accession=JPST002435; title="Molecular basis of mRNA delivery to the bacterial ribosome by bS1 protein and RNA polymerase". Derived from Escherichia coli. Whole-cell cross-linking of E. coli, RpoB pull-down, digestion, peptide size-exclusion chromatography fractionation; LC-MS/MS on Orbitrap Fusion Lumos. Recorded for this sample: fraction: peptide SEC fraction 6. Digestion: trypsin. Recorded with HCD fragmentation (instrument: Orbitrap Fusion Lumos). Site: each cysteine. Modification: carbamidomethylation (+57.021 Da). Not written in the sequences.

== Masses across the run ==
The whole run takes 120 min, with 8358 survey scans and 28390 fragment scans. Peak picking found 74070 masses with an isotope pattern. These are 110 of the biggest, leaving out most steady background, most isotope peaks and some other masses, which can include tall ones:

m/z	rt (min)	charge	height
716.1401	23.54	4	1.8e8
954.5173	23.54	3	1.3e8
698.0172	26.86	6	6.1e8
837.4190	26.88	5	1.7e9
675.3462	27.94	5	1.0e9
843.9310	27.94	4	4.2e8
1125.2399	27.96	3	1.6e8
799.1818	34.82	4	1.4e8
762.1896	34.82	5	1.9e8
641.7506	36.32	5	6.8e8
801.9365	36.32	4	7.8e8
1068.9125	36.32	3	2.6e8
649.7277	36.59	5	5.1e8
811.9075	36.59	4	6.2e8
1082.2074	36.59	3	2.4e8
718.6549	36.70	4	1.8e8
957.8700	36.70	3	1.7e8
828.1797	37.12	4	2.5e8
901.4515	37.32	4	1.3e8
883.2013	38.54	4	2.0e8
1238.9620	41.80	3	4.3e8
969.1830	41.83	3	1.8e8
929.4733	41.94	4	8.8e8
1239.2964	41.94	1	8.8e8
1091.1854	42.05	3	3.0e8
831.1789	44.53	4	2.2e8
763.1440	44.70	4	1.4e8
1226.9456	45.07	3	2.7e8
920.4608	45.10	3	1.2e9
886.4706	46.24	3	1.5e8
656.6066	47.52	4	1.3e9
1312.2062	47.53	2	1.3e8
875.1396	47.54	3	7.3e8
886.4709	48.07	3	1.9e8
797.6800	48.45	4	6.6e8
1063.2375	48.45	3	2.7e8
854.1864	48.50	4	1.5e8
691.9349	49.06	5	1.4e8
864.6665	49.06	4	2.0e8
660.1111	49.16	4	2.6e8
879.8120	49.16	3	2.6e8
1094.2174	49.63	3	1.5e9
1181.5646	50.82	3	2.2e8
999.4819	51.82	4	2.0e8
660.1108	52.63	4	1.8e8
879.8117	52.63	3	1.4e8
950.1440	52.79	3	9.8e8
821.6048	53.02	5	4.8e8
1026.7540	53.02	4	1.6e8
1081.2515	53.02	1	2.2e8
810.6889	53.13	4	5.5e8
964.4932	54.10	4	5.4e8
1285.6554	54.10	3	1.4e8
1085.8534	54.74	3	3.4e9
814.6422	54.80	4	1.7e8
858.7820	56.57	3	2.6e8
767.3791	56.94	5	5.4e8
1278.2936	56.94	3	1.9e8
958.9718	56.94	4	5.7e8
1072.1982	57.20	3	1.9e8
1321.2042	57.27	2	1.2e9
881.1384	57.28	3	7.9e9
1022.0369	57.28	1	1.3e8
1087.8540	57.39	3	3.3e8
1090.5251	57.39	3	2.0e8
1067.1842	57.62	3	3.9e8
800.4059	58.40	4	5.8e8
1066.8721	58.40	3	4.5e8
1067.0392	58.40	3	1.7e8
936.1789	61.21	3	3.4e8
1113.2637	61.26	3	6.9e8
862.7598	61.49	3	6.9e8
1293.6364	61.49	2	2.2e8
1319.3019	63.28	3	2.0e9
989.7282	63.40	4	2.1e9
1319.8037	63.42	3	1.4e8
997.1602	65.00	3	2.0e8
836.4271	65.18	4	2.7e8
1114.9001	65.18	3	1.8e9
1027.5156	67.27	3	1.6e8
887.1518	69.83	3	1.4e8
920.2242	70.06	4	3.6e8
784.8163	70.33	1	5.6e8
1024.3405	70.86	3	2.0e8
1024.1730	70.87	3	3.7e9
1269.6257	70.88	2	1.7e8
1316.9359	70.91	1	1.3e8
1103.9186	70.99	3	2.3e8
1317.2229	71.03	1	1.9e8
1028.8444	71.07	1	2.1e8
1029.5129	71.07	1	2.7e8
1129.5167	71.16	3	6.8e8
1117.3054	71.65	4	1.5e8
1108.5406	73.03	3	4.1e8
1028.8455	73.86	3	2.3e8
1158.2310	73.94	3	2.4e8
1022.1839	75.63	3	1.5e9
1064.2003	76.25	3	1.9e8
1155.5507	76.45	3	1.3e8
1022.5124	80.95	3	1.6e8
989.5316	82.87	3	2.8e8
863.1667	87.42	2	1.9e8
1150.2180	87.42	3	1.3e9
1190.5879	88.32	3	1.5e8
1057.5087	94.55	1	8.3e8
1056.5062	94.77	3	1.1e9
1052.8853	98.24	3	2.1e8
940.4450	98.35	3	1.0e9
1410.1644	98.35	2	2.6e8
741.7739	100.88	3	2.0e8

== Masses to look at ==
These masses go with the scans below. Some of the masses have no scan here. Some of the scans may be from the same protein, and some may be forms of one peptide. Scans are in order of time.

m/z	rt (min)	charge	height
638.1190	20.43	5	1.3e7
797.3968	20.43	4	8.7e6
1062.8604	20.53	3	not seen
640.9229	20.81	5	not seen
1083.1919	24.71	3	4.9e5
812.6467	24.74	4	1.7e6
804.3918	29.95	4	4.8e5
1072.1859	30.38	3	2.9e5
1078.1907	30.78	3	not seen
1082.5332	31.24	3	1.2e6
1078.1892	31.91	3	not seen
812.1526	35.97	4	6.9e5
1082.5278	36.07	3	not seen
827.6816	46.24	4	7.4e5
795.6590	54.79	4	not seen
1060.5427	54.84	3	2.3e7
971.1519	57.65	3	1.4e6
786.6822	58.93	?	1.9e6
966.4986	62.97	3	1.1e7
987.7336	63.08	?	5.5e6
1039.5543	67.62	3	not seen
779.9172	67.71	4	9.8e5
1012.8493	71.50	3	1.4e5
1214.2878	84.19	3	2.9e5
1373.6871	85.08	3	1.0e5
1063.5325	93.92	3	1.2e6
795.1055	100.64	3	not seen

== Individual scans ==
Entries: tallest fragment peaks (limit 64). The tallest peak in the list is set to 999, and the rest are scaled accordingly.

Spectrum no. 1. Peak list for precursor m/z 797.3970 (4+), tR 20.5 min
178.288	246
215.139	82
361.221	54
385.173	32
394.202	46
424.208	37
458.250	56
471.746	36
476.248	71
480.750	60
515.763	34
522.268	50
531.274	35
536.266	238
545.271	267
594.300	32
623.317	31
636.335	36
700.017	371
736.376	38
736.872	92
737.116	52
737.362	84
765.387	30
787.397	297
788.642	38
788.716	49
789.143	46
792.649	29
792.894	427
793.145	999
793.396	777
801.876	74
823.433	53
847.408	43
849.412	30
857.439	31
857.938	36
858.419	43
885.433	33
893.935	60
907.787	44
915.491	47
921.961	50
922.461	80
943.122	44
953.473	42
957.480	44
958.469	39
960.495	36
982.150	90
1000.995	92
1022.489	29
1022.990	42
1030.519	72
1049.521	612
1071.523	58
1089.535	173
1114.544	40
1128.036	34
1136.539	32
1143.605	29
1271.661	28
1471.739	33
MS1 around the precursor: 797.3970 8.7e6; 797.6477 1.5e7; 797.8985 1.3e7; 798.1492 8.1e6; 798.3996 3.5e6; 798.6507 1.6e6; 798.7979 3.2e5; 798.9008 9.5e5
Candidate peptides:
1. ELSHKLDHEPSAEEIAEQLDKPVDDVSR (confidence 99%)
Matched peaks: 361.221: y3, 476.248: y4, 787.397: y7, 394.202: y7++, 915.491: y8, 458.250: y8++, 1030.519: y9, 515.763: y9++, 1143.605: y10, 1271.661: y11, 636.335: y11++, 1471.739: y13, 736.376: y13++, 857.439: y15++, 921.961: y16++, 957.480: y17++, 1000.995: y18++, 1049.521: y19++, 700.017: y19+++, 788.716: y21+++, 982.150: y26+++, 823.433: b7, 960.495: b8, 480.750: b8++, 1089.535: b9, 545.271: b9++, 801.876: b14++, 858.419: b15++, 893.935: b16++, 1022.489: b18++, 1136.539: b20++, 471.746: b8-H2O++, 1071.523: b9-H2O, 536.266: b9-H2O++, 849.412: b15-H2O++, 1128.036: b20-NH3++, 215.139: a2, 792.894: parent-H2O++++, 793.145: parent-NH3++++, 385.173: internal EPSA, 793.396: parent-NH3++++ 13C, 857.938: y15++ 13C, 922.461: y16++ 13C, 1022.990: b18++ 13C

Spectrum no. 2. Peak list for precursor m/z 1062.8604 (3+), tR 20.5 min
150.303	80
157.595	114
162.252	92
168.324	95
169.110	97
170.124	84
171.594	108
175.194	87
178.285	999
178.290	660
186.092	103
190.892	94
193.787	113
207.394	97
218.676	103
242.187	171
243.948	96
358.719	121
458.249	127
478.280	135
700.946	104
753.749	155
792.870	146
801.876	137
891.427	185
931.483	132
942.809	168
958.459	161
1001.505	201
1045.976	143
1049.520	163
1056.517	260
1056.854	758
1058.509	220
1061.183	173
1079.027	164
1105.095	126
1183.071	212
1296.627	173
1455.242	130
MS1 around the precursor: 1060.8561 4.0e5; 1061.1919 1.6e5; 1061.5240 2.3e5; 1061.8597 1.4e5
Same neutral mass as scan 1, in a different charge state and at about the same time. Shared peaks include scan 1's b14++, y8++ and y19++.
Candidate peptides:
1. ELSHKLDHEPSAEEIAEQLDKPVDDVSR (confidence 60%)
2. another sequence or form (confidence 40%)
Matched peaks: 458.249: y8++, 1049.520: y19++, 1296.627: y23++, 801.876: b14++, 958.459: b17++, 1079.027: b19++, 792.870: b14-H2O++, 1056.854: parent-H2O+++

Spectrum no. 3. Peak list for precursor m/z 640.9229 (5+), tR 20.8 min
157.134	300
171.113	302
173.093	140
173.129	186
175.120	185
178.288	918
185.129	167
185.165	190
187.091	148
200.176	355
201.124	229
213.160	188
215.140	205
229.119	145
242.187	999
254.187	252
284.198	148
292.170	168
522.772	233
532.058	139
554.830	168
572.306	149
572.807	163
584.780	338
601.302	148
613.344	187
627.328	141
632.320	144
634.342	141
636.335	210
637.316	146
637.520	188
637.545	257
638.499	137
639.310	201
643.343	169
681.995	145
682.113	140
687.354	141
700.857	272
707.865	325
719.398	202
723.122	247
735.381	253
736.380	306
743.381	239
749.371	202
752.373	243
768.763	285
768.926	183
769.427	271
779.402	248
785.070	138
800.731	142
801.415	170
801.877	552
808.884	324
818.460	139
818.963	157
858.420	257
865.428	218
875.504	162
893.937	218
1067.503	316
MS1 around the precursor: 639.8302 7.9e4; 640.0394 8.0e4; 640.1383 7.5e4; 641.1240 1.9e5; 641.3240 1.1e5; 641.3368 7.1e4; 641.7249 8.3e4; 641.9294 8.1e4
Candidate peptides: unidentified

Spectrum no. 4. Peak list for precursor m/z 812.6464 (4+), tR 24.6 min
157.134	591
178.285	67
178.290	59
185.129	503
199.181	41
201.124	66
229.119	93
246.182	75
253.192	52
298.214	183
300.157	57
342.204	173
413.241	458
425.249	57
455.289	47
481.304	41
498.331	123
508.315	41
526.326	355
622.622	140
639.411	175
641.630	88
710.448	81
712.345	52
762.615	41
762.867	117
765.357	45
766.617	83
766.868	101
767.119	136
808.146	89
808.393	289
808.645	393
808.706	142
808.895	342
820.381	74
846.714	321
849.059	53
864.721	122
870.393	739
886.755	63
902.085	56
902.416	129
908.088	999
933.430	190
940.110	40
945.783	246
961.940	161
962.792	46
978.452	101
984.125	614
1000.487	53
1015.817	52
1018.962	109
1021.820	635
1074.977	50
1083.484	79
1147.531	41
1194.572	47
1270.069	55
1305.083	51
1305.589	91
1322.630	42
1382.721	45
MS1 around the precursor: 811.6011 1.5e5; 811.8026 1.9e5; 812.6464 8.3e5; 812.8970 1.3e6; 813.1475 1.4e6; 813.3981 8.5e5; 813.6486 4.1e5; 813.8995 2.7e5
Candidate peptides:
1. ALLDILADEKENGPEDTTQDDDM(+15.99)KQSIVK (confidence 99%)
Matched peaks: 246.182: y2, 425.249: y7++, 1194.572: y10, 1322.630: y11, 712.345: y12++, 762.867: y13++, 820.381: y14++, 933.430: y16++, 622.622: y16+++, 961.940: y17++, 641.630: y17+++, 1018.962: y18++, 1083.484: y19++, 1147.531: y20++, 765.357: y20+++, 846.714: y22+++, 1305.083: y23++, 870.393: y23+++, 908.088: y24+++, 945.783: y25+++, 984.125: y26+++, 1021.820: y27+++, 766.617: y27++++, 185.129: b2, 298.214: b3, 413.241: b4, 526.326: b5, 639.411: b6, 710.448: b7, 1382.721: b13, 1074.977: y19-NH3++, 508.315: b5-H2O, 157.134: a2, 498.331: a5, 808.146: parent-H2O++++, 808.393: parent-NH3++++, 201.124: internal SI, 229.119: internal LD, 300.157: internal LAD, 342.204: internal LLD, 455.289: internal LLDI, 766.868: y27++++ 13C, 767.119: y27++++ 13C2, 808.645: parent-NH3++++ 13C, 808.895: parent-NH3++++ 13C2, 1305.589: y23++ 13C

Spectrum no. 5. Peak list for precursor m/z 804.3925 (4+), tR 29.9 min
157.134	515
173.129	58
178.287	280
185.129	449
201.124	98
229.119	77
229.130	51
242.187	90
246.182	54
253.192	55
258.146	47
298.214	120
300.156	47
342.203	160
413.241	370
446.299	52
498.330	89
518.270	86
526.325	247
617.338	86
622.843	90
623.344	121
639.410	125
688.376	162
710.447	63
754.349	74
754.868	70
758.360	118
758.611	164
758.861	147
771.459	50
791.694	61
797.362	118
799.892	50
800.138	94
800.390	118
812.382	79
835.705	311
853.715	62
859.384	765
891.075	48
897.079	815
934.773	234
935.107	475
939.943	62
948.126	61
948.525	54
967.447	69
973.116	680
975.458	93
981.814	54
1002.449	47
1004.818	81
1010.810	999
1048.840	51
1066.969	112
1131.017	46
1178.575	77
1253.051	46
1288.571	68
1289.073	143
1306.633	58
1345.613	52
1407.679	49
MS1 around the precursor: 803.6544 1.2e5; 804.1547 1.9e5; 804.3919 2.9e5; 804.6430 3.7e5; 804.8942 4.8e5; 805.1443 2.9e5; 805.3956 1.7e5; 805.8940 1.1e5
Relative to scan 4, this peptide measures about 33.02 Da lighter. Shared peaks include scan 4's b2, b3, b4, b5, b6, b7 and y2. Moved by the same mass, divided by the ion's charge: scan 4's y18++ to 1002.449, y19++ to 1066.969, y20++ to 1131.017, y20+++ to 754.349, y22+++ to 835.705.
Candidate peptides:
1. ALLDILADEKEN(-17.03)GPEDTTQDDDMKQSIVK (confidence 70%)
2. another sequence or form (confidence 30%)
Matched peaks: 246.182: y2, 446.299: y4, 948.525: y8, 1178.575: y10, 1306.633: y11, 1407.679: y12, 754.868: y13++, 812.382: y14++, 1002.449: y18++, 1066.969: y19++, 1131.017: y20++, 754.349: y20+++, 797.362: y21+++, 1253.051: y22++, 835.705: y22+++, 1288.571: y23++, 859.384: y23+++, 897.079: y24+++, 934.773: y25+++, 973.116: y26+++, 1010.810: y27+++, 758.360: y27++++, 185.129: b2, 298.214: b3, 413.241: b4, 526.325: b5, 639.410: b6, 710.447: b7, 157.134: a2, 498.330: a5, 799.892: parent-H2O++++, 800.138: parent-NH3++++, 173.129: internal SI-CO, 201.124: internal SI, 229.119: internal LD, 258.146: internal EK, 300.156: internal LAD, 342.203: internal LLD, 758.611: y27++++ 13C, 758.861: y27++++ 13C2, 800.390: parent-NH3++++ 13C, 935.107: y25+++ 13C, 1289.073: y23++ 13C

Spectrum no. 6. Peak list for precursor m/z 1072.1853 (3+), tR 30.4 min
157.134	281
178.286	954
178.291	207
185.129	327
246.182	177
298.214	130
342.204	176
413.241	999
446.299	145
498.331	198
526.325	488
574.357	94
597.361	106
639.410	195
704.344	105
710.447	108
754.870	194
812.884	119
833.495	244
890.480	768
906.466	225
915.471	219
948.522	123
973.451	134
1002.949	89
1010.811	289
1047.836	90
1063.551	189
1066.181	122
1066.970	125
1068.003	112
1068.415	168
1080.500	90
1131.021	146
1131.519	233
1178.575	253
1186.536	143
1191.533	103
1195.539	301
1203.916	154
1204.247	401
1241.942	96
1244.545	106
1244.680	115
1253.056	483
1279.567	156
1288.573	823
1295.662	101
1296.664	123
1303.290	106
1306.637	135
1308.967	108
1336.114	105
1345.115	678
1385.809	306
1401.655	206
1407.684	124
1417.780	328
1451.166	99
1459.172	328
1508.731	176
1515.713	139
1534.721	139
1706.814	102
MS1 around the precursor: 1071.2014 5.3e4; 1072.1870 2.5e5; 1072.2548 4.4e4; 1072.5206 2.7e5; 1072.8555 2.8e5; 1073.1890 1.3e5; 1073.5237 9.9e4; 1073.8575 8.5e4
Relative to scan 4, this peptide measures about 33.02 Da lighter. Shared peaks include scan 4's b2, b3, b4, b5, b6, b7 and y2. Moved by the same mass, divided by the ion's charge: scan 4's y19++ to 1066.970, y20++ to 1131.021, y23++ to 1288.573, y27+++ to 1010.811.
Candidate peptides:
1. ALLDILADEKEN(-17.03)GPEDTTQDDDMKQSIVK (confidence 70%)
2. another sequence or form (confidence 30%)
Matched peaks: 246.182: y2, 446.299: y4, 574.357: y5, 833.495: y7, 948.522: y8, 1063.551: y9, 1178.575: y10, 1306.637: y11, 1407.684: y12, 704.344: y12++, 1508.731: y13, 754.870: y13++, 1066.970: y19++, 1131.021: y20++, 1195.539: y21++, 1253.056: y22++, 1288.573: y23++, 1345.115: y24++, 1401.655: y25++, 1459.172: y26++, 1515.713: y27++, 1010.811: y27+++, 185.129: b2, 298.214: b3, 413.241: b4, 526.325: b5, 639.410: b6, 710.447: b7, 1706.814: b16, 1191.533: b22++, 1534.721: b28++, 1186.536: y21-H2O++, 1244.545: y22-NH3++, 1279.567: y23-H2O++, 1336.114: y24-H2O++, 157.134: a2, 498.331: a5, 1066.181: parent-H2O+++, 342.204: internal LLD, 1131.519: y20++ 13C

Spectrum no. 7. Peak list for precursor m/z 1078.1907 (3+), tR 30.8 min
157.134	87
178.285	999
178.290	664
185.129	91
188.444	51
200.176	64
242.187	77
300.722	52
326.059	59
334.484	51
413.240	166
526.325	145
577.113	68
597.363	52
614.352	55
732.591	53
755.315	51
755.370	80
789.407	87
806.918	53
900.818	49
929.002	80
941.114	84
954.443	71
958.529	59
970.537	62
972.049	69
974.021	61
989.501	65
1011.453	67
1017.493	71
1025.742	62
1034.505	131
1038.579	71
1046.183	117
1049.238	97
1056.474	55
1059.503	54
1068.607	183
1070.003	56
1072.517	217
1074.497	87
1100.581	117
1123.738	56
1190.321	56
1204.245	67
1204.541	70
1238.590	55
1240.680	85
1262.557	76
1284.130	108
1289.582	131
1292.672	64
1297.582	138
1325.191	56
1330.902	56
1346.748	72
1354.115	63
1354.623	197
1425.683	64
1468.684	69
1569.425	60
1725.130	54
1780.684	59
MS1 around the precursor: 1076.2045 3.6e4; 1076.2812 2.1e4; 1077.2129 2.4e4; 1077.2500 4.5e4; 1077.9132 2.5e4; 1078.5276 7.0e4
Candidate peptides:
1. ALLDILADEKEN(+0.98)GPEDTTQDDDMKQSIVK (confidence 30%)
2. ALLDILADEKENGPEDTTQDDDMKQ(+0.98)SIVK (confidence 15%)
3. ALLDILADEKENGPEDTTQ(+0.98)DDDMKQSIVK (confidence 10%)
4. another sequence or form (confidence 45%)
Too few site-determining ions to place the modification firmly.
Matched peaks for the leading candidate: 1011.453: y18++, 1204.541: y21++, 1297.582: y23++, 1354.115: y24++, 185.129: b2, 413.240: b4, 526.325: b5, 157.134: a2, 1072.517: parent-NH3+++, 1354.623: y24++ 13C

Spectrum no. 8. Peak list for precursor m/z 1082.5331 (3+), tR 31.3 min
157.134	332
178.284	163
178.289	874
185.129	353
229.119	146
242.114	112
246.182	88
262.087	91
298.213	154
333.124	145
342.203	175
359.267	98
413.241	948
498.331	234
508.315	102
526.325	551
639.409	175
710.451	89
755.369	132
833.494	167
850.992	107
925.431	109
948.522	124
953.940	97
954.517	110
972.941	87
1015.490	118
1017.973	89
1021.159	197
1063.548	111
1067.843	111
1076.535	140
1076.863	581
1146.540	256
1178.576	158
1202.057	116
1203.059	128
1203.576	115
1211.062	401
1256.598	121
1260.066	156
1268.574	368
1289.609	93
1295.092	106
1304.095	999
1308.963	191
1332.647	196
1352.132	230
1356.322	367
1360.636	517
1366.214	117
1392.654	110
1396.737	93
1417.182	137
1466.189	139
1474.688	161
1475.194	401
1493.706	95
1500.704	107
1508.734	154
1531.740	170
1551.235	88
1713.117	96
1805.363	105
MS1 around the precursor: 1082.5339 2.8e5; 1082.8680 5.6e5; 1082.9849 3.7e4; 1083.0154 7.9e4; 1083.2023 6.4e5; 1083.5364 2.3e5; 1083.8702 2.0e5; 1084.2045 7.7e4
Relative to scan 4, this peptide measures about 1.98 Da lighter. The peaks in common include that scan's b2, b3, b4, b5, b6, b7 and y2. Shifted by that mass, divided by the ion's charge: scan 4's y20++ to 1146.540, y23++ to 1304.095, y27+++ to 1021.159.
Candidate peptides:
1. ALLDILADEKE(+14.02)NGPEDTTQDDDMKQSIVK (confidence 75%)
2. ALLDILADEK(+14.02)ENGPEDTTQDDDMKQSIVK (confidence 10%)
3. another sequence or form (confidence 15%)
Too few site-determining ions to place the modification firmly.
Matched peaks for the leading candidate: 246.182: y2, 359.267: y3, 833.494: y7, 948.522: y8, 1063.548: y9, 1178.576: y10, 1508.734: y13, 925.431: y16++, 953.940: y17++, 1146.540: y20++, 1211.062: y21++, 1268.574: y22++, 1304.095: y23++, 1360.636: y24++, 1417.182: y25++, 1474.688: y26++, 1021.159: y27+++, 185.129: b2, 298.213: b3, 413.241: b4, 526.325: b5, 639.409: b6, 710.451: b7, 954.517: b9, 1396.737: b13, 1500.704: b27++, 1289.609: y11-NH3, 1202.057: y21-H2O++, 1260.066: y22-NH3++, 1295.092: y23-H2O++, 1352.132: y24-NH3++, 1466.189: y26-NH3++, 508.315: b5-H2O, 157.134: a2, 498.331: a5, 1076.535: parent-H2O+++, 1076.863: parent-NH3+++, 229.119: internal LD, 342.203: internal LLD, 1475.194: y26++ 13C

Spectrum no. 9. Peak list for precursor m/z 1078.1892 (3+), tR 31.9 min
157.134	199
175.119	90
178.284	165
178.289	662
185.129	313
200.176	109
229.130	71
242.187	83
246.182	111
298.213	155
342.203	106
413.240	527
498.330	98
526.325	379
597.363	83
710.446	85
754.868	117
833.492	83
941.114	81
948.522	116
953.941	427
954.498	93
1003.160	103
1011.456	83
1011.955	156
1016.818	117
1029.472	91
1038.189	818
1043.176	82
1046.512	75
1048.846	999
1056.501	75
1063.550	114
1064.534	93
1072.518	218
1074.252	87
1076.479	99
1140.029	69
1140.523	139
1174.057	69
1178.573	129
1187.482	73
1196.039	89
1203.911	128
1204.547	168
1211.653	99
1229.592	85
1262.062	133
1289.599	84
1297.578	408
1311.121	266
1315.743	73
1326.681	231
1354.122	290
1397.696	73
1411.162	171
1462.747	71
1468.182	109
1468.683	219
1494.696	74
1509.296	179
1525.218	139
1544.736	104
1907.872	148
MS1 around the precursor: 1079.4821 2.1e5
Against scan 4, this peptide measures about 15.01 Da lighter. The peaks in common include scan 4's b2, b3, b4, b5, b7 and y2. Moved by the same mass, divided by the ion's charge: scan 4's y18++ to 1011.456, y20++ to 1140.029, y23++ to 1297.578, y27+++ to 1016.818.
Candidate peptides:
1. ALLDILADEKEN(+0.98)GPEDTTQDDDMKQSIVK (confidence 99%)
Matched peaks: 246.182: y2, 833.492: y7, 948.522: y8, 1063.550: y9, 1178.573: y10, 754.868: y13++, 953.941: y17++, 1011.456: y18++, 1140.029: y20++, 1204.547: y21++, 1262.062: y22++, 1297.578: y23++, 1354.122: y24++, 1468.182: y26++, 1016.818: y27+++, 185.129: b2, 298.213: b3, 413.240: b4, 526.325: b5, 710.446: b7, 1211.653: b11, 1326.681: b12, 1046.512: y9-NH3, 1289.599: y11-NH3, 1196.039: y21-NH3++, 1462.747: b14-H2O, 157.134: a2, 498.330: a5, 1072.518: parent-NH3+++, 342.203: internal LLD, 1011.955: y18++ 13C, 1140.523: y20++ 13C, 1468.683: y26++ 13C

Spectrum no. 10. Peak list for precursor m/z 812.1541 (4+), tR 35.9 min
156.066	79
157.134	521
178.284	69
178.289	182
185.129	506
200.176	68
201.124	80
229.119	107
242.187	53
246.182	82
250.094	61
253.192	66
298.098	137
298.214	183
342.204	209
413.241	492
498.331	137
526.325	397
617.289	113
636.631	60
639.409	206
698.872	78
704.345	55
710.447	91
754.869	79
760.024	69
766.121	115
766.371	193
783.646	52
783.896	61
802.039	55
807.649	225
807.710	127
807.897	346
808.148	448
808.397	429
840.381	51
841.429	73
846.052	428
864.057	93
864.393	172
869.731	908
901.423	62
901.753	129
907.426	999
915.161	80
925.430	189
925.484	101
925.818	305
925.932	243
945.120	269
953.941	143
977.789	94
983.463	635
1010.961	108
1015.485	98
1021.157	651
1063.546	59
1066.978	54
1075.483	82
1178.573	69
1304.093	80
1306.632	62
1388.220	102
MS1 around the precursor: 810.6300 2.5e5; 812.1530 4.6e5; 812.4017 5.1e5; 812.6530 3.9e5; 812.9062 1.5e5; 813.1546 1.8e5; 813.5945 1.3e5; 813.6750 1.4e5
Candidate peptides:
1. ALLDILADE(+14.02)KENGPEDTTQDDDMKQSIVK (confidence 50%)
2. ALLDILAD(+14.02)EKENGPEDTTQDDDMKQSIVK (confidence 20%)
3. ALLDILADEKE(+14.02)NGPEDTTQDDDMKQSIVK (confidence 10%)
4. ALLDILADEK(+14.02)ENGPEDTTQDDDMKQSIVK (confidence 5%)
Too few site-determining ions to place the modification firmly.
Matched peaks for the leading candidate: 246.182: y2, 1063.546: y9, 1178.573: y10, 1306.632: y11, 704.345: y12++, 754.869: y13++, 925.430: y16++, 617.289: y16+++, 953.941: y17++, 1010.961: y18++, 1075.483: y19++, 760.024: y20+++, 807.710: y21+++, 846.052: y22+++, 1304.093: y23++, 869.731: y23+++, 907.426: y24+++, 945.120: y25+++, 983.463: y26+++, 1021.157: y27+++, 766.121: y27++++, 185.129: b2, 298.214: b3, 413.241: b4, 526.325: b5, 639.409: b6, 710.447: b7, 698.872: b13++, 1066.978: y19-NH3++, 157.134: a2, 498.331: a5, 807.649: parent-H2O++++, 807.897: parent-NH3++++, 201.124: internal SI, 229.119: internal LD, 342.204: internal LLD, 766.371: y27++++ 13C, 808.148: parent-NH3++++ 13C, 808.397: parent-NH3++++ 13C2, 925.932: y16++ 13C

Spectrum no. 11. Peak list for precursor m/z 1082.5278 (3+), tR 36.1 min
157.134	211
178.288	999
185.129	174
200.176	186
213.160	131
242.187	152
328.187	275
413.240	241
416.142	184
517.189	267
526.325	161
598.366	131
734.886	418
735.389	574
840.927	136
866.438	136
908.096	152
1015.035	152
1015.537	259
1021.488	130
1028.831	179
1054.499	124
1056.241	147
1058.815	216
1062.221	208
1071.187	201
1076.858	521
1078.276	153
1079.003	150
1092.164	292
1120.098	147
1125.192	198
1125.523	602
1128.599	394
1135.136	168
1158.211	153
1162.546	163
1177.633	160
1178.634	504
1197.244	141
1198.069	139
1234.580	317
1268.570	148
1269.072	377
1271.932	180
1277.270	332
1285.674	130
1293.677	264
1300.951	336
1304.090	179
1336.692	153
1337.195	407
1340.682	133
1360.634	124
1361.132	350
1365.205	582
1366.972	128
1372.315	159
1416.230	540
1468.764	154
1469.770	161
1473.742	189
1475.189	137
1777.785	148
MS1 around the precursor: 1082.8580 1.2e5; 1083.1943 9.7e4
Candidate peptides: no reliable match

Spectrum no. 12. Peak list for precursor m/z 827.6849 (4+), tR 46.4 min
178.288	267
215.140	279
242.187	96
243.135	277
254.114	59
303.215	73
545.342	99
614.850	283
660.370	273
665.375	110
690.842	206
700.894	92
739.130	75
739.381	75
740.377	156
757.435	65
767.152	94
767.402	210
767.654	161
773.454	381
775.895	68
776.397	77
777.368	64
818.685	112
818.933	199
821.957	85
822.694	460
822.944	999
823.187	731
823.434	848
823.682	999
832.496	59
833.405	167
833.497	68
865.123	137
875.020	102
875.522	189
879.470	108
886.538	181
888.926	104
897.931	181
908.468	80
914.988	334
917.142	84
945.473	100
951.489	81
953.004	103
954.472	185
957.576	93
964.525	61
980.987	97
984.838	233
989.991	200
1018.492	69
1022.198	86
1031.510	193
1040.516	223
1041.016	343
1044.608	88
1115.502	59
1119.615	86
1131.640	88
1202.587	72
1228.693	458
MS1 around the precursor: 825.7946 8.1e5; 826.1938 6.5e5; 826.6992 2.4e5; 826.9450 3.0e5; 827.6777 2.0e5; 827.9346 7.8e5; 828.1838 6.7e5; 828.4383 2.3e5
Candidate peptides:
1. ELLTQMGHLYGHVADELATPSSAILDIERK (confidence 99%)
Matched peaks: 303.215: y2, 545.342: y4, 660.370: y5, 773.454: y6, 886.538: y7, 957.576: y8, 1044.608: y9, 1131.640: y10, 1228.693: y11, 614.850: y11++, 665.375: y12++, 700.894: y13++, 757.435: y14++, 821.957: y15++, 879.470: y16++, 914.988: y17++, 964.525: y18++, 908.468: y25+++, 984.838: y27+++, 767.152: y28++++, 243.135: b2, 690.842: b12++, 740.377: b13++, 775.895: b14++, 833.405: b15++, 897.931: b16++, 954.472: b17++, 989.991: b18++, 1040.516: b19++, 888.926: b16-H2O++, 945.473: b17-H2O++, 980.987: b18-H2O++, 1031.510: b19-H2O++, 1202.587: b23-H2O++, 215.140: a2, 823.187: parent-H2O++++, 823.434: parent-NH3++++, 767.402: y28++++ 13C, 767.654: y28++++ 13C2, 776.397: b14++ 13C, 823.682: parent-NH3++++ 13C, 1041.016: b19++ 13C

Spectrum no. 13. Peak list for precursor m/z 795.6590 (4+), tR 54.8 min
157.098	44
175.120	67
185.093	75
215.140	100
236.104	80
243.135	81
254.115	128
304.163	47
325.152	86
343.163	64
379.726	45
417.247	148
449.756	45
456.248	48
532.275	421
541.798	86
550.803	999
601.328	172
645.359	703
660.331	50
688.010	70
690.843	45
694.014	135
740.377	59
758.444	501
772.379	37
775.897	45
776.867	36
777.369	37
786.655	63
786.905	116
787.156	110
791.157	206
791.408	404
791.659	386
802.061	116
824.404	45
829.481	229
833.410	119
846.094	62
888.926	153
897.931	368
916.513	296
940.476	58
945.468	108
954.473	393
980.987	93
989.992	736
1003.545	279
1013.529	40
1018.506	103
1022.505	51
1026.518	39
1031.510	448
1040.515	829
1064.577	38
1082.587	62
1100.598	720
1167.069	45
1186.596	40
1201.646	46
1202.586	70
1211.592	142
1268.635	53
Against scan 12, this peptide measures about 128.10 Da lighter. The peaks in common include that scan's b12++, b13++, b14++, b15++, b16++, b17++, b18++ and b19++. Shifted by that mass: that scan's y4 to 417.247 (y3 here), y5 to 532.275 (y4 here), y6 to 645.359 (y5 here), y7 to 758.444 (y6 here), y8 to 829.481 (y7 here).
Candidate peptides:
1. ELLTQMGHLYGHVADELATPSSAILDIER (confidence 99%)
Matched peaks: 175.120: y1, 304.163: y2, 417.247: y3, 532.275: y4, 645.359: y5, 758.444: y6, 379.726: y6++, 829.481: y7, 916.513: y8, 1003.545: y9, 1100.598: y10, 550.803: y10++, 1201.646: y11, 601.328: y11++, 243.135: b2, 1186.596: b10, 690.843: b12++, 740.377: b13++, 775.897: b14++, 833.410: b15++, 897.931: b16++, 954.473: b17++, 989.992: b18++, 660.331: b18+++, 1040.515: b19++, 694.014: b19+++, 1211.592: b23++, 449.756: y8-H2O++, 1082.587: y10-H2O, 541.798: y10-H2O++, 824.404: b15-H2O++, 888.926: b16-H2O++, 945.468: b17-H2O++, 980.987: b18-H2O++, 1031.510: b19-H2O++, 1167.069: b22-H2O++, 1202.586: b23-H2O++, 215.140: a2, 791.157: parent-H2O++++, 791.408: parent-NH3++++, 157.098: internal PS-CO, 185.093: internal PS, 343.163: internal PSSA, 456.248: internal PSSAI, 791.659: parent-NH3++++ 13C

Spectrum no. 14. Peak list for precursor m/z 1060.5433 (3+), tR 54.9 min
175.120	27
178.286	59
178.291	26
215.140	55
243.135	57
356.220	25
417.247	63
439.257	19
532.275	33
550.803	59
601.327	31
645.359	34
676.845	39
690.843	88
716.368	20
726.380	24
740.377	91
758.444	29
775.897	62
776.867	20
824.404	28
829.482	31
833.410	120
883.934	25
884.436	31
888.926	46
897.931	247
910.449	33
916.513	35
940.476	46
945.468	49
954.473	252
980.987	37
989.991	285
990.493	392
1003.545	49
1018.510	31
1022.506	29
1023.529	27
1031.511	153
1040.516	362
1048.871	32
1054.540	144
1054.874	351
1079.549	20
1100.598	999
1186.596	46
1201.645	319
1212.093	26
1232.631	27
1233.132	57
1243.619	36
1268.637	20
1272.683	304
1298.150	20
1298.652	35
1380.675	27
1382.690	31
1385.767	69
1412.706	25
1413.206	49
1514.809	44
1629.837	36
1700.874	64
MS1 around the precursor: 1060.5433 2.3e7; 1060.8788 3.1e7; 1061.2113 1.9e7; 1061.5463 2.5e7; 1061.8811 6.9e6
Same neutral mass as scan 13, at another charge and at about the same time. The peaks in common include scan 13's y6, y7, y8, y9, y10, y10++, y11 and y11++.
Candidate peptides:
1. ELLTQMGHLYGHVADELATPSSAILDIER (confidence 98%)
Matched peaks: 175.120: y1, 417.247: y3, 532.275: y4, 645.359: y5, 758.444: y6, 829.482: y7, 916.513: y8, 1003.545: y9, 1100.598: y10, 550.803: y10++, 1201.645: y11, 601.327: y11++, 1272.683: y12, 1385.767: y13, 1514.809: y14, 1629.837: y15, 1700.874: y16, 1232.631: y23++, 1298.150: y24++, 1412.706: y26++, 243.135: b2, 356.220: b3, 716.368: b6, 910.449: b8, 1023.529: b9, 1186.596: b10, 1243.619: b11, 1380.675: b12, 690.843: b12++, 740.377: b13++, 775.897: b14++, 833.410: b15++, 897.931: b16++, 954.473: b17++, 989.991: b18++, 1040.516: b19++, 439.257: b4-H2O, 824.404: b15-H2O++, 888.926: b16-H2O++, 945.468: b17-H2O++, 980.987: b18-H2O++, 1031.511: b19-H2O++, 215.140: a2, 1054.540: parent-H2O+++, 1054.874: parent-NH3+++, 990.493: b18++ 13C, 1233.132: y23++ 13C, 1298.652: y24++ 13C, 1413.206: y26++ 13C

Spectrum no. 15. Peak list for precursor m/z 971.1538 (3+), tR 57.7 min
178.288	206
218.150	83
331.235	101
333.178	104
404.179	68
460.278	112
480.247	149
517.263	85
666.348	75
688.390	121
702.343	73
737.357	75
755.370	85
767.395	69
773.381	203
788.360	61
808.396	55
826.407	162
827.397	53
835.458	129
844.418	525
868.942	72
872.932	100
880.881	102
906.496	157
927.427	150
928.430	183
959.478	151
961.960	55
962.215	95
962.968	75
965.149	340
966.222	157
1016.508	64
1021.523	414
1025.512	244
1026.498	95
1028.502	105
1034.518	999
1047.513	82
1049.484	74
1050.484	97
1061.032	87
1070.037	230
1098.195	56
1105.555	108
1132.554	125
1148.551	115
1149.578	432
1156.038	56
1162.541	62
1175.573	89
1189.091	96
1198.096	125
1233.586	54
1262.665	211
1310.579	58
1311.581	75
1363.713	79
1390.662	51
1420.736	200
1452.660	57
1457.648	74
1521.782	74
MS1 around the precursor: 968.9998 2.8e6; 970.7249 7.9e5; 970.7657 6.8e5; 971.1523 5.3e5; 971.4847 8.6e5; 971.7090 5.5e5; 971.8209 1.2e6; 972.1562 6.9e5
Candidate peptides:
1. STSQLGQAAPSFGGTTGTLQDAFDLEALK (confidence 99%)
Matched peaks: 331.235: y3, 460.278: y4, 688.390: y6, 835.458: y7, 906.496: y8, 1021.523: y9, 1149.578: y10, 1262.665: y11, 1363.713: y12, 1420.736: y13, 1521.782: y14, 868.942: y17++, 1034.518: y20++, 1070.037: y21++, 1105.555: y22++, 1198.096: y24++, 404.179: b4, 517.263: b5, 702.343: b7, 773.381: b8, 844.418: b9, 1028.502: b11, 1175.573: b12, 1390.662: b15, 1132.554: y10-NH3, 1025.512: y20-H2O++, 1061.032: y21-H2O++, 1189.091: y24-H2O++, 755.370: b8-H2O, 826.407: b9-H2O, 827.397: b9-NH3, 965.149: parent-H2O+++

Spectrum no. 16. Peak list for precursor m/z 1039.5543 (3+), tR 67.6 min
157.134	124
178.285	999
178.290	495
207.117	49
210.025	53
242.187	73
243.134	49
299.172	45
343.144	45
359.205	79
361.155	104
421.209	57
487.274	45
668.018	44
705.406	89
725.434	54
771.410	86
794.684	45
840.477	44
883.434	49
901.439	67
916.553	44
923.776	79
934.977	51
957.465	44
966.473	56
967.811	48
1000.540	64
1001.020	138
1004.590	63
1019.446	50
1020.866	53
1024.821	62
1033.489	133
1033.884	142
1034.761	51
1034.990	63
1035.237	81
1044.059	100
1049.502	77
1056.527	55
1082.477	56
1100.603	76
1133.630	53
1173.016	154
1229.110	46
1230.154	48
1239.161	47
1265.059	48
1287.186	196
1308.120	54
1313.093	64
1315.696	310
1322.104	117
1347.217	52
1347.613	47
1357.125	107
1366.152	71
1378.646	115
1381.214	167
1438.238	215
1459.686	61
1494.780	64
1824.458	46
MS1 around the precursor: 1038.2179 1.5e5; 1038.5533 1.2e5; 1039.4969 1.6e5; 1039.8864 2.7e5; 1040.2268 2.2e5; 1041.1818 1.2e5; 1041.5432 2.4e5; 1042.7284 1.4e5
Candidate peptides:
1. KLNMGPEFLSAFTVGDQLLWGAAEPLRR (confidence 90%)
Matched peaks: 705.406: y12++, 1000.540: y18++, 1044.059: y19++, 1100.603: y20++, 1287.186: y23++, 1315.696: y24++, 1381.214: y25++, 1438.238: y26++, 1494.780: y27++, 242.187: b2, 487.274: b4, 1230.154: y22-NH3++, 1033.884: parent-NH3+++

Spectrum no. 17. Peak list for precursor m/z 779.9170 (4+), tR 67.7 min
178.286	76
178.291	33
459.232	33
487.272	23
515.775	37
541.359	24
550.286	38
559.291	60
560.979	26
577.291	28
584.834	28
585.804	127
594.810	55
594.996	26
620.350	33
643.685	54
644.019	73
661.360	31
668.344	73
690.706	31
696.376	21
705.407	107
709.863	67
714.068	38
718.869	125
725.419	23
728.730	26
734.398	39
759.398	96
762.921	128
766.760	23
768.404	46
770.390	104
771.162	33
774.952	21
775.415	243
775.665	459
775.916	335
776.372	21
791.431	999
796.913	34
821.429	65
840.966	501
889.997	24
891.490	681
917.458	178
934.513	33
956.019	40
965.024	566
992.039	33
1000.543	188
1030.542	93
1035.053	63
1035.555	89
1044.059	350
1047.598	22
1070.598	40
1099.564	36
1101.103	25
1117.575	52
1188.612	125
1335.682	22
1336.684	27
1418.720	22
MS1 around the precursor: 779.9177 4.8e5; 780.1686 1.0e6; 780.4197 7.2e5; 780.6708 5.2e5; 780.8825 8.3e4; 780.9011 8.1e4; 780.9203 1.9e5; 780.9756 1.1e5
The same neutral mass as scan 16, at another charge and at about the same time. Shared peaks include scan 16's b4, y12++, y18++ and y19++.
Candidate peptides:
1. KLNMGPEFLSAFTVGDQLLWGAAEPLRR (confidence 90%)
Matched peaks: 541.359: y4, 584.834: y10++, 705.407: y12++, 762.921: y13++, 791.431: y14++, 840.966: y15++, 560.979: y15+++, 891.490: y16++, 965.024: y17++, 643.685: y17+++, 1000.543: y18++, 1044.059: y19++, 696.376: y19+++, 487.272: b4, 770.390: b7, 917.458: b8, 459.232: b8++, 1030.542: b9, 515.775: b9++, 1117.575: b10, 559.291: b10++, 1188.612: b11, 594.810: b11++, 1335.682: b12, 668.344: b12++, 718.869: b13++, 768.404: b14++, 796.913: b15++, 956.019: y17-H2O++, 1035.053: y19-H2O++, 1035.555: y19-NH3++, 1099.564: b10-H2O, 550.286: b10-H2O++, 585.804: b11-H2O++, 1418.720: b13-H2O, 709.863: b13-H2O++, 759.398: b14-H2O++, 775.415: parent-H2O++++, 775.665: parent-NH3++++, 644.019: y17+++ 13C, 775.916: parent-NH3++++ 13C, 1336.684: b12 13C

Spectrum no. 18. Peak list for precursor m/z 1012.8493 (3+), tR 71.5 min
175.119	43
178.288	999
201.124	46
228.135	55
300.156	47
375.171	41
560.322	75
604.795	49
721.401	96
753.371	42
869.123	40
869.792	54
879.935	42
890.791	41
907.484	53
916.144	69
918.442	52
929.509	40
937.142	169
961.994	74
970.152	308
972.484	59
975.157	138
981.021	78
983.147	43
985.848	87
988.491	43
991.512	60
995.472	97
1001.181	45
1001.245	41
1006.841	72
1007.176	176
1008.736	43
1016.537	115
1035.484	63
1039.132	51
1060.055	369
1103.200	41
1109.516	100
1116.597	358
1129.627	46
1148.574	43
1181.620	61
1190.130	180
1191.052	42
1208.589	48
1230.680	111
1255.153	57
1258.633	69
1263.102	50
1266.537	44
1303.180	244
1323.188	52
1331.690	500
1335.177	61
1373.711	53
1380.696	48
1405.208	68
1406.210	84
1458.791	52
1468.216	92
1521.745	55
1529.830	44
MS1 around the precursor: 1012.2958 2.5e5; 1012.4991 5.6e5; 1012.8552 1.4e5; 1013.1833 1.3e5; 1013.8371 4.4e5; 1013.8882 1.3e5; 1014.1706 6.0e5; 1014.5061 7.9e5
Candidate peptides:
1. LNM(+15.99)GPEFLSAFTVGDQLLW(+31.99)GAAEPLRR (confidence 30%)
2. another sequence or form (confidence 70%)
Matched peaks: 175.119: y1, 721.401: y12++, 907.484: y16++, 981.021: y17++, 1016.537: y18++, 1060.055: y19++, 1116.597: y20++, 1190.130: y21++, 1303.180: y23++, 1331.690: y24++, 1405.208: y25++, 937.142: y25+++, 975.157: y26+++, 228.135: b2, 375.171: b3, 918.442: b8, 1181.620: y21-NH3++, 991.512: parent-CH4SO+++, 1006.841: parent-H2O+++, 1007.176: parent-NH3+++, 201.124: internal LS

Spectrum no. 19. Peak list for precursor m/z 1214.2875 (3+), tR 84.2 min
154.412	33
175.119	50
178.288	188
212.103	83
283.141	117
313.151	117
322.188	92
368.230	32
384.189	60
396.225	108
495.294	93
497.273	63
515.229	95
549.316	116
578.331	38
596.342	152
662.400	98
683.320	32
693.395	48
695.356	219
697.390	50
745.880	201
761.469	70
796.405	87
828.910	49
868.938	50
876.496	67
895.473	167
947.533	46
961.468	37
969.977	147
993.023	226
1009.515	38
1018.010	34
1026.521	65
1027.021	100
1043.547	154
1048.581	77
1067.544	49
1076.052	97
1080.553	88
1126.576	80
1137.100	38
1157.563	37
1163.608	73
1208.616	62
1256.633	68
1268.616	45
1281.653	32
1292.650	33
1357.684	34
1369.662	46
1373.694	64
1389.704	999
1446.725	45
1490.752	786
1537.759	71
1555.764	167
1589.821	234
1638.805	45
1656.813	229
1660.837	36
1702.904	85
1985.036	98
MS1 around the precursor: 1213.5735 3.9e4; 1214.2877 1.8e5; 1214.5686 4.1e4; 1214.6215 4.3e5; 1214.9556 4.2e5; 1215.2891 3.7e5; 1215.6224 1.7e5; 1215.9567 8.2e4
Candidate peptides:
1. AMPNTPALVNAGMTSVTPNALVTPEDTADVLNIFR (confidence 99%)
Matched peaks: 175.119: y1, 322.188: y2, 549.316: y4, 662.400: y5, 761.469: y6, 876.496: y7, 947.533: y8, 1048.581: y9, 1163.608: y10, 1292.650: y11, 1389.704: y12, 695.356: y12++, 1490.752: y13, 745.880: y13++, 1589.821: y14, 1702.904: y15, 1985.036: y18, 993.023: y18++, 1043.547: y19++, 1373.694: y26++, 515.229: b5, 683.320: b7, 796.405: b8, 895.473: b9, 1009.515: b10, 1080.553: b11, 1268.616: b13, 1369.662: b14, 1555.764: b16, 1656.813: b17, 1537.759: b16-H2O, 1638.805: b17-H2O, 1208.616: parent-NH3+++, 212.103: internal PN, 283.141: internal PNA, 313.151: internal PNT, 384.189: internal NTPA, 396.225: internal PNAL, 495.294: internal PALVN, 596.342: internal PNALVT

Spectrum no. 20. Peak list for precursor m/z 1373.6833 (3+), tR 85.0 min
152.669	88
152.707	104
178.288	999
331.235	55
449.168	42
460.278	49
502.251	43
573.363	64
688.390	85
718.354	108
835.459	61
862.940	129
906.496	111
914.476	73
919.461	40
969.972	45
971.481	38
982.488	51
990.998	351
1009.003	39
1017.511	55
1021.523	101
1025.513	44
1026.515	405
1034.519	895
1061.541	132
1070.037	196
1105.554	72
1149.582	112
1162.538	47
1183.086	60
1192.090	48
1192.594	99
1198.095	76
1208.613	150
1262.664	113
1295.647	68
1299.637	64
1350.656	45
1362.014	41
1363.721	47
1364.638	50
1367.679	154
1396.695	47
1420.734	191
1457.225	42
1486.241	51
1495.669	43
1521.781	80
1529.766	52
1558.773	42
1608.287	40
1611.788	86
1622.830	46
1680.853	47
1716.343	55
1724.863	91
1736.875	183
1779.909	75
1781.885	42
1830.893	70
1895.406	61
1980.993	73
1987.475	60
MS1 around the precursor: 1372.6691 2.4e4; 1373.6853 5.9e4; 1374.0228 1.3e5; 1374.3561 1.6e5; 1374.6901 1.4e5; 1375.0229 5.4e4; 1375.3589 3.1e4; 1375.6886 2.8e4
Compared with scan 15, this peptide measures about 1207.59 Da heavier. The peaks in common include scan 15's y11, y12, y13, y14, y20++, y21++, y22++ and y24++. Moved by the same mass: scan 15's b4 to 1611.788 (b14 here), b5 to 1724.863 (b15 here), b8 to 1980.993 (b18 here).
Candidate peptides:
1. DFDAIRPVFFSTSQLGQAAPSFGGTTGTLQDAFDLEALK (confidence 99%)
Matched peaks: 331.235: y3, 460.278: y4, 573.363: y5, 688.390: y6, 835.459: y7, 906.496: y8, 1021.523: y9, 1149.582: y10, 1262.664: y11, 1363.721: y12, 1420.734: y13, 1521.781: y14, 1622.830: y15, 1736.875: y17, 1034.519: y20++, 1070.037: y21++, 1105.554: y22++, 1198.095: y24++, 1529.766: y30++, 449.168: b4, 718.354: b6, 914.476: b8, 1061.541: b9, 1208.613: b10, 1295.647: b11, 1396.695: b12, 1611.788: b14, 1724.863: b15, 862.940: b15++, 1781.885: b16, 1980.993: b18, 990.998: b18++, 1026.515: b19++, 1192.090: b22++, 1299.637: b25++, 1716.343: b33++, 1025.513: y20-H2O++, 982.488: b18-NH3++, 1017.511: b19-H2O++, 1183.086: b22-H2O++, 1367.679: parent-H2O+++, 1192.594: b22++ 13C

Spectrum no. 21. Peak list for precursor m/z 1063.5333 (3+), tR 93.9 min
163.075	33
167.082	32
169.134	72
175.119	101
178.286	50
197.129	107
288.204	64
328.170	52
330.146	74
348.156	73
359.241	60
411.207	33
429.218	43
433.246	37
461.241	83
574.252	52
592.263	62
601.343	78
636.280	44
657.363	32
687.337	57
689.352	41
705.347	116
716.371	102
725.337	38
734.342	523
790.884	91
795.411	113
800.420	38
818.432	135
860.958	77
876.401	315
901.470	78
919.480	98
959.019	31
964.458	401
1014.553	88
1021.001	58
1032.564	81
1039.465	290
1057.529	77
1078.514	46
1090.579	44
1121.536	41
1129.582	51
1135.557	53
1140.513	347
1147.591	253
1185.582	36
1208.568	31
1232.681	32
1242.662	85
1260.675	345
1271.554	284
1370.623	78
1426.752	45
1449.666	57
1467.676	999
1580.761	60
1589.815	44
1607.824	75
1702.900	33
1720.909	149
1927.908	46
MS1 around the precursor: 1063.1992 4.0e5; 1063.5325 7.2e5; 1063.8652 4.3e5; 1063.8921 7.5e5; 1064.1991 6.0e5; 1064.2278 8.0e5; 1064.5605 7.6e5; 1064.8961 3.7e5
Candidate peptides:
1. ELEGYLLTLDIPSYLPVMTYCDNQALR as its M+1 isotope (confidence 99%)
Matched peaks: 175.119: y1, 288.204: y2, 359.241: y3, 601.343: y5, 716.371: y6, 876.401: y7, 1039.465: y8, 1140.513: y9, 1271.554: y10, 636.280: y10++, 1370.623: y11, 1467.676: y12, 734.342: y12++, 1580.761: y13, 790.884: y13++, 1927.908: y16, 964.458: y16++, 1021.001: y17++, 1078.514: y18++, 1185.582: y20++, 592.263: b5, 705.347: b6, 818.432: b7, 919.480: b8, 1032.564: b9, 1147.591: b10, 1260.675: b11, 1607.824: b14, 1720.909: b15, 1449.666: y12-H2O, 725.337: y12-H2O++, 574.252: b5-H2O, 687.337: b6-H2O, 800.420: b7-H2O, 901.470: b8-H2O, 1014.553: b9-H2O, 1129.582: b10-H2O, 1242.662: b11-H2O, 1426.752: b13-H2O, 1589.815: b14-H2O, 1702.900: b15-H2O, 1232.681: a11, 1057.529: parent-NH3+++, 169.134: internal PV-CO, 197.129: internal PV, 328.170: internal PVM, 330.146: internal PSY-H2O, 348.156: internal PSY, 429.218: internal PVMT, 461.241: internal IPSY, 657.363: internal PSYLPV

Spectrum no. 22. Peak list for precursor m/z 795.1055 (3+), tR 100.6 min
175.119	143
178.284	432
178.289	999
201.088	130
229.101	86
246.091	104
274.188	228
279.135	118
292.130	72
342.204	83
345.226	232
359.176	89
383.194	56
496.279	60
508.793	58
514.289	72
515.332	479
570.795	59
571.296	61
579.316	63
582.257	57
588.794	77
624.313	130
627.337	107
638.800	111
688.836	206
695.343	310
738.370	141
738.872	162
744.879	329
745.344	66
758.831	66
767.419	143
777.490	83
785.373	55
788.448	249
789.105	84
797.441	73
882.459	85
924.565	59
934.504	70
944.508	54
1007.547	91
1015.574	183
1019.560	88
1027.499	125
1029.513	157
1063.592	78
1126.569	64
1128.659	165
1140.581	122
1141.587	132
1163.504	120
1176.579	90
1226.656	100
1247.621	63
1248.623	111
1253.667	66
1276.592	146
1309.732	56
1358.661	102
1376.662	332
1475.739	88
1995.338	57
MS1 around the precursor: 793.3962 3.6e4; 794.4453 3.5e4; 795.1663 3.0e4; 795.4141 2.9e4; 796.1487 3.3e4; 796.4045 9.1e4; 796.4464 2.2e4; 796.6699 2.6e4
Candidate peptides: not identified

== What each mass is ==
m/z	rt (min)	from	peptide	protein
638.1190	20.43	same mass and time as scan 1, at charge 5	ELSHKLDHEPSAEEIAEQLDKPVDDVSR	rpoS
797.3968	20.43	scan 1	ELSHKLDHEPSAEEIAEQLDKPVDDVSR	rpoS
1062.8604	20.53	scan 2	ELSHKLDHEPSAEEIAEQLDKPVDDVSR (uncertain)	rpoS, if the peptide is right
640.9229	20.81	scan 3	unlabelled	-
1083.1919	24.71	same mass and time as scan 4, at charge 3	ALLDILADEKENGPEDTTQDDDM(+15.99)KQSIVK	rpoS
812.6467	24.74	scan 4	ALLDILADEKENGPEDTTQDDDM(+15.99)KQSIVK	rpoS
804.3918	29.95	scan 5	ALLDILADEKEN(-17.03)GPEDTTQDDDMKQSIVK (uncertain)	rpoS, if the peptide is right
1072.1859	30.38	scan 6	ALLDILADEKEN(-17.03)GPEDTTQDDDMKQSIVK (uncertain)	rpoS, if the peptide is right
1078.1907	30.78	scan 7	ALLDILADEKEN(+0.98)GPEDTTQDDDMKQSIVK (only a guess)	rpoS, if the peptide is right
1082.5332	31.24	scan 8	ALLDILADEKE(+14.02)NGPEDTTQDDDMKQSIVK (site uncertain)	rpoS
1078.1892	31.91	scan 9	ALLDILADEKEN(+0.98)GPEDTTQDDDMKQSIVK	rpoS
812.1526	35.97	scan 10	ALLDILADE(+14.02)KENGPEDTTQDDDMKQSIVK (site uncertain)	rpoS
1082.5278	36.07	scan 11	unlabelled	-
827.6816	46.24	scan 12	ELLTQMGHLYGHVADELATPSSAILDIERK	asd
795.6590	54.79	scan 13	ELLTQMGHLYGHVADELATPSSAILDIER	asd
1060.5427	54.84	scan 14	ELLTQMGHLYGHVADELATPSSAILDIER	asd
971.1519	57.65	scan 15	STSQLGQAAPSFGGTTGTLQDAFDLEALK	asd
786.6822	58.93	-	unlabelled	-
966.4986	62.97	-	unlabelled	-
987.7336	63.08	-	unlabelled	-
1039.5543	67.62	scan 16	KLNMGPEFLSAFTVGDQLLWGAAEPLRR	asd
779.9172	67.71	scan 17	KLNMGPEFLSAFTVGDQLLWGAAEPLRR	asd
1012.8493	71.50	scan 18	LNM(+15.99)GPEFLSAFTVGDQLLW(+31.99)GAAEPLRR (only a guess)	asd, if the peptide is right
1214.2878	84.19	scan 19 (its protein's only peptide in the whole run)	AMPNTPALVNAGMTSVTPNALVTPEDTADVLNIFR	proC (rests on one peptide)
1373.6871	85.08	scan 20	DFDAIRPVFFSTSQLGQAAPSFGGTTGTLQDAFDLEALK	asd
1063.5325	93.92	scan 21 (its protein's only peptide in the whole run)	ELEGYLLTLDIPSYLPVMTYCDNQALR as its M+1 isotope	prlC (rests on one peptide)
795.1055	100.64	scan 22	unlabelled	-

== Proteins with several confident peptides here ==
- Scans 1, 4, 8, 9 and 10: 2 peptides of RNA polymerase sigma factor RpoS (rpoS, P13445). These scans cover residues 184-211 and 233-261 of its 330 residues. Scans 2, 5, 6 and 7 may belong here too.
- Scans 12, 13, 14, 15, 16, 17 and 20: 5 peptides of Aspartate-semialdehyde dehydrogenase (asd, P0A9R0). These scans cover residues 26-64, 174-203 and 334-361 of its 367 residues. Scan 18 may belong here too.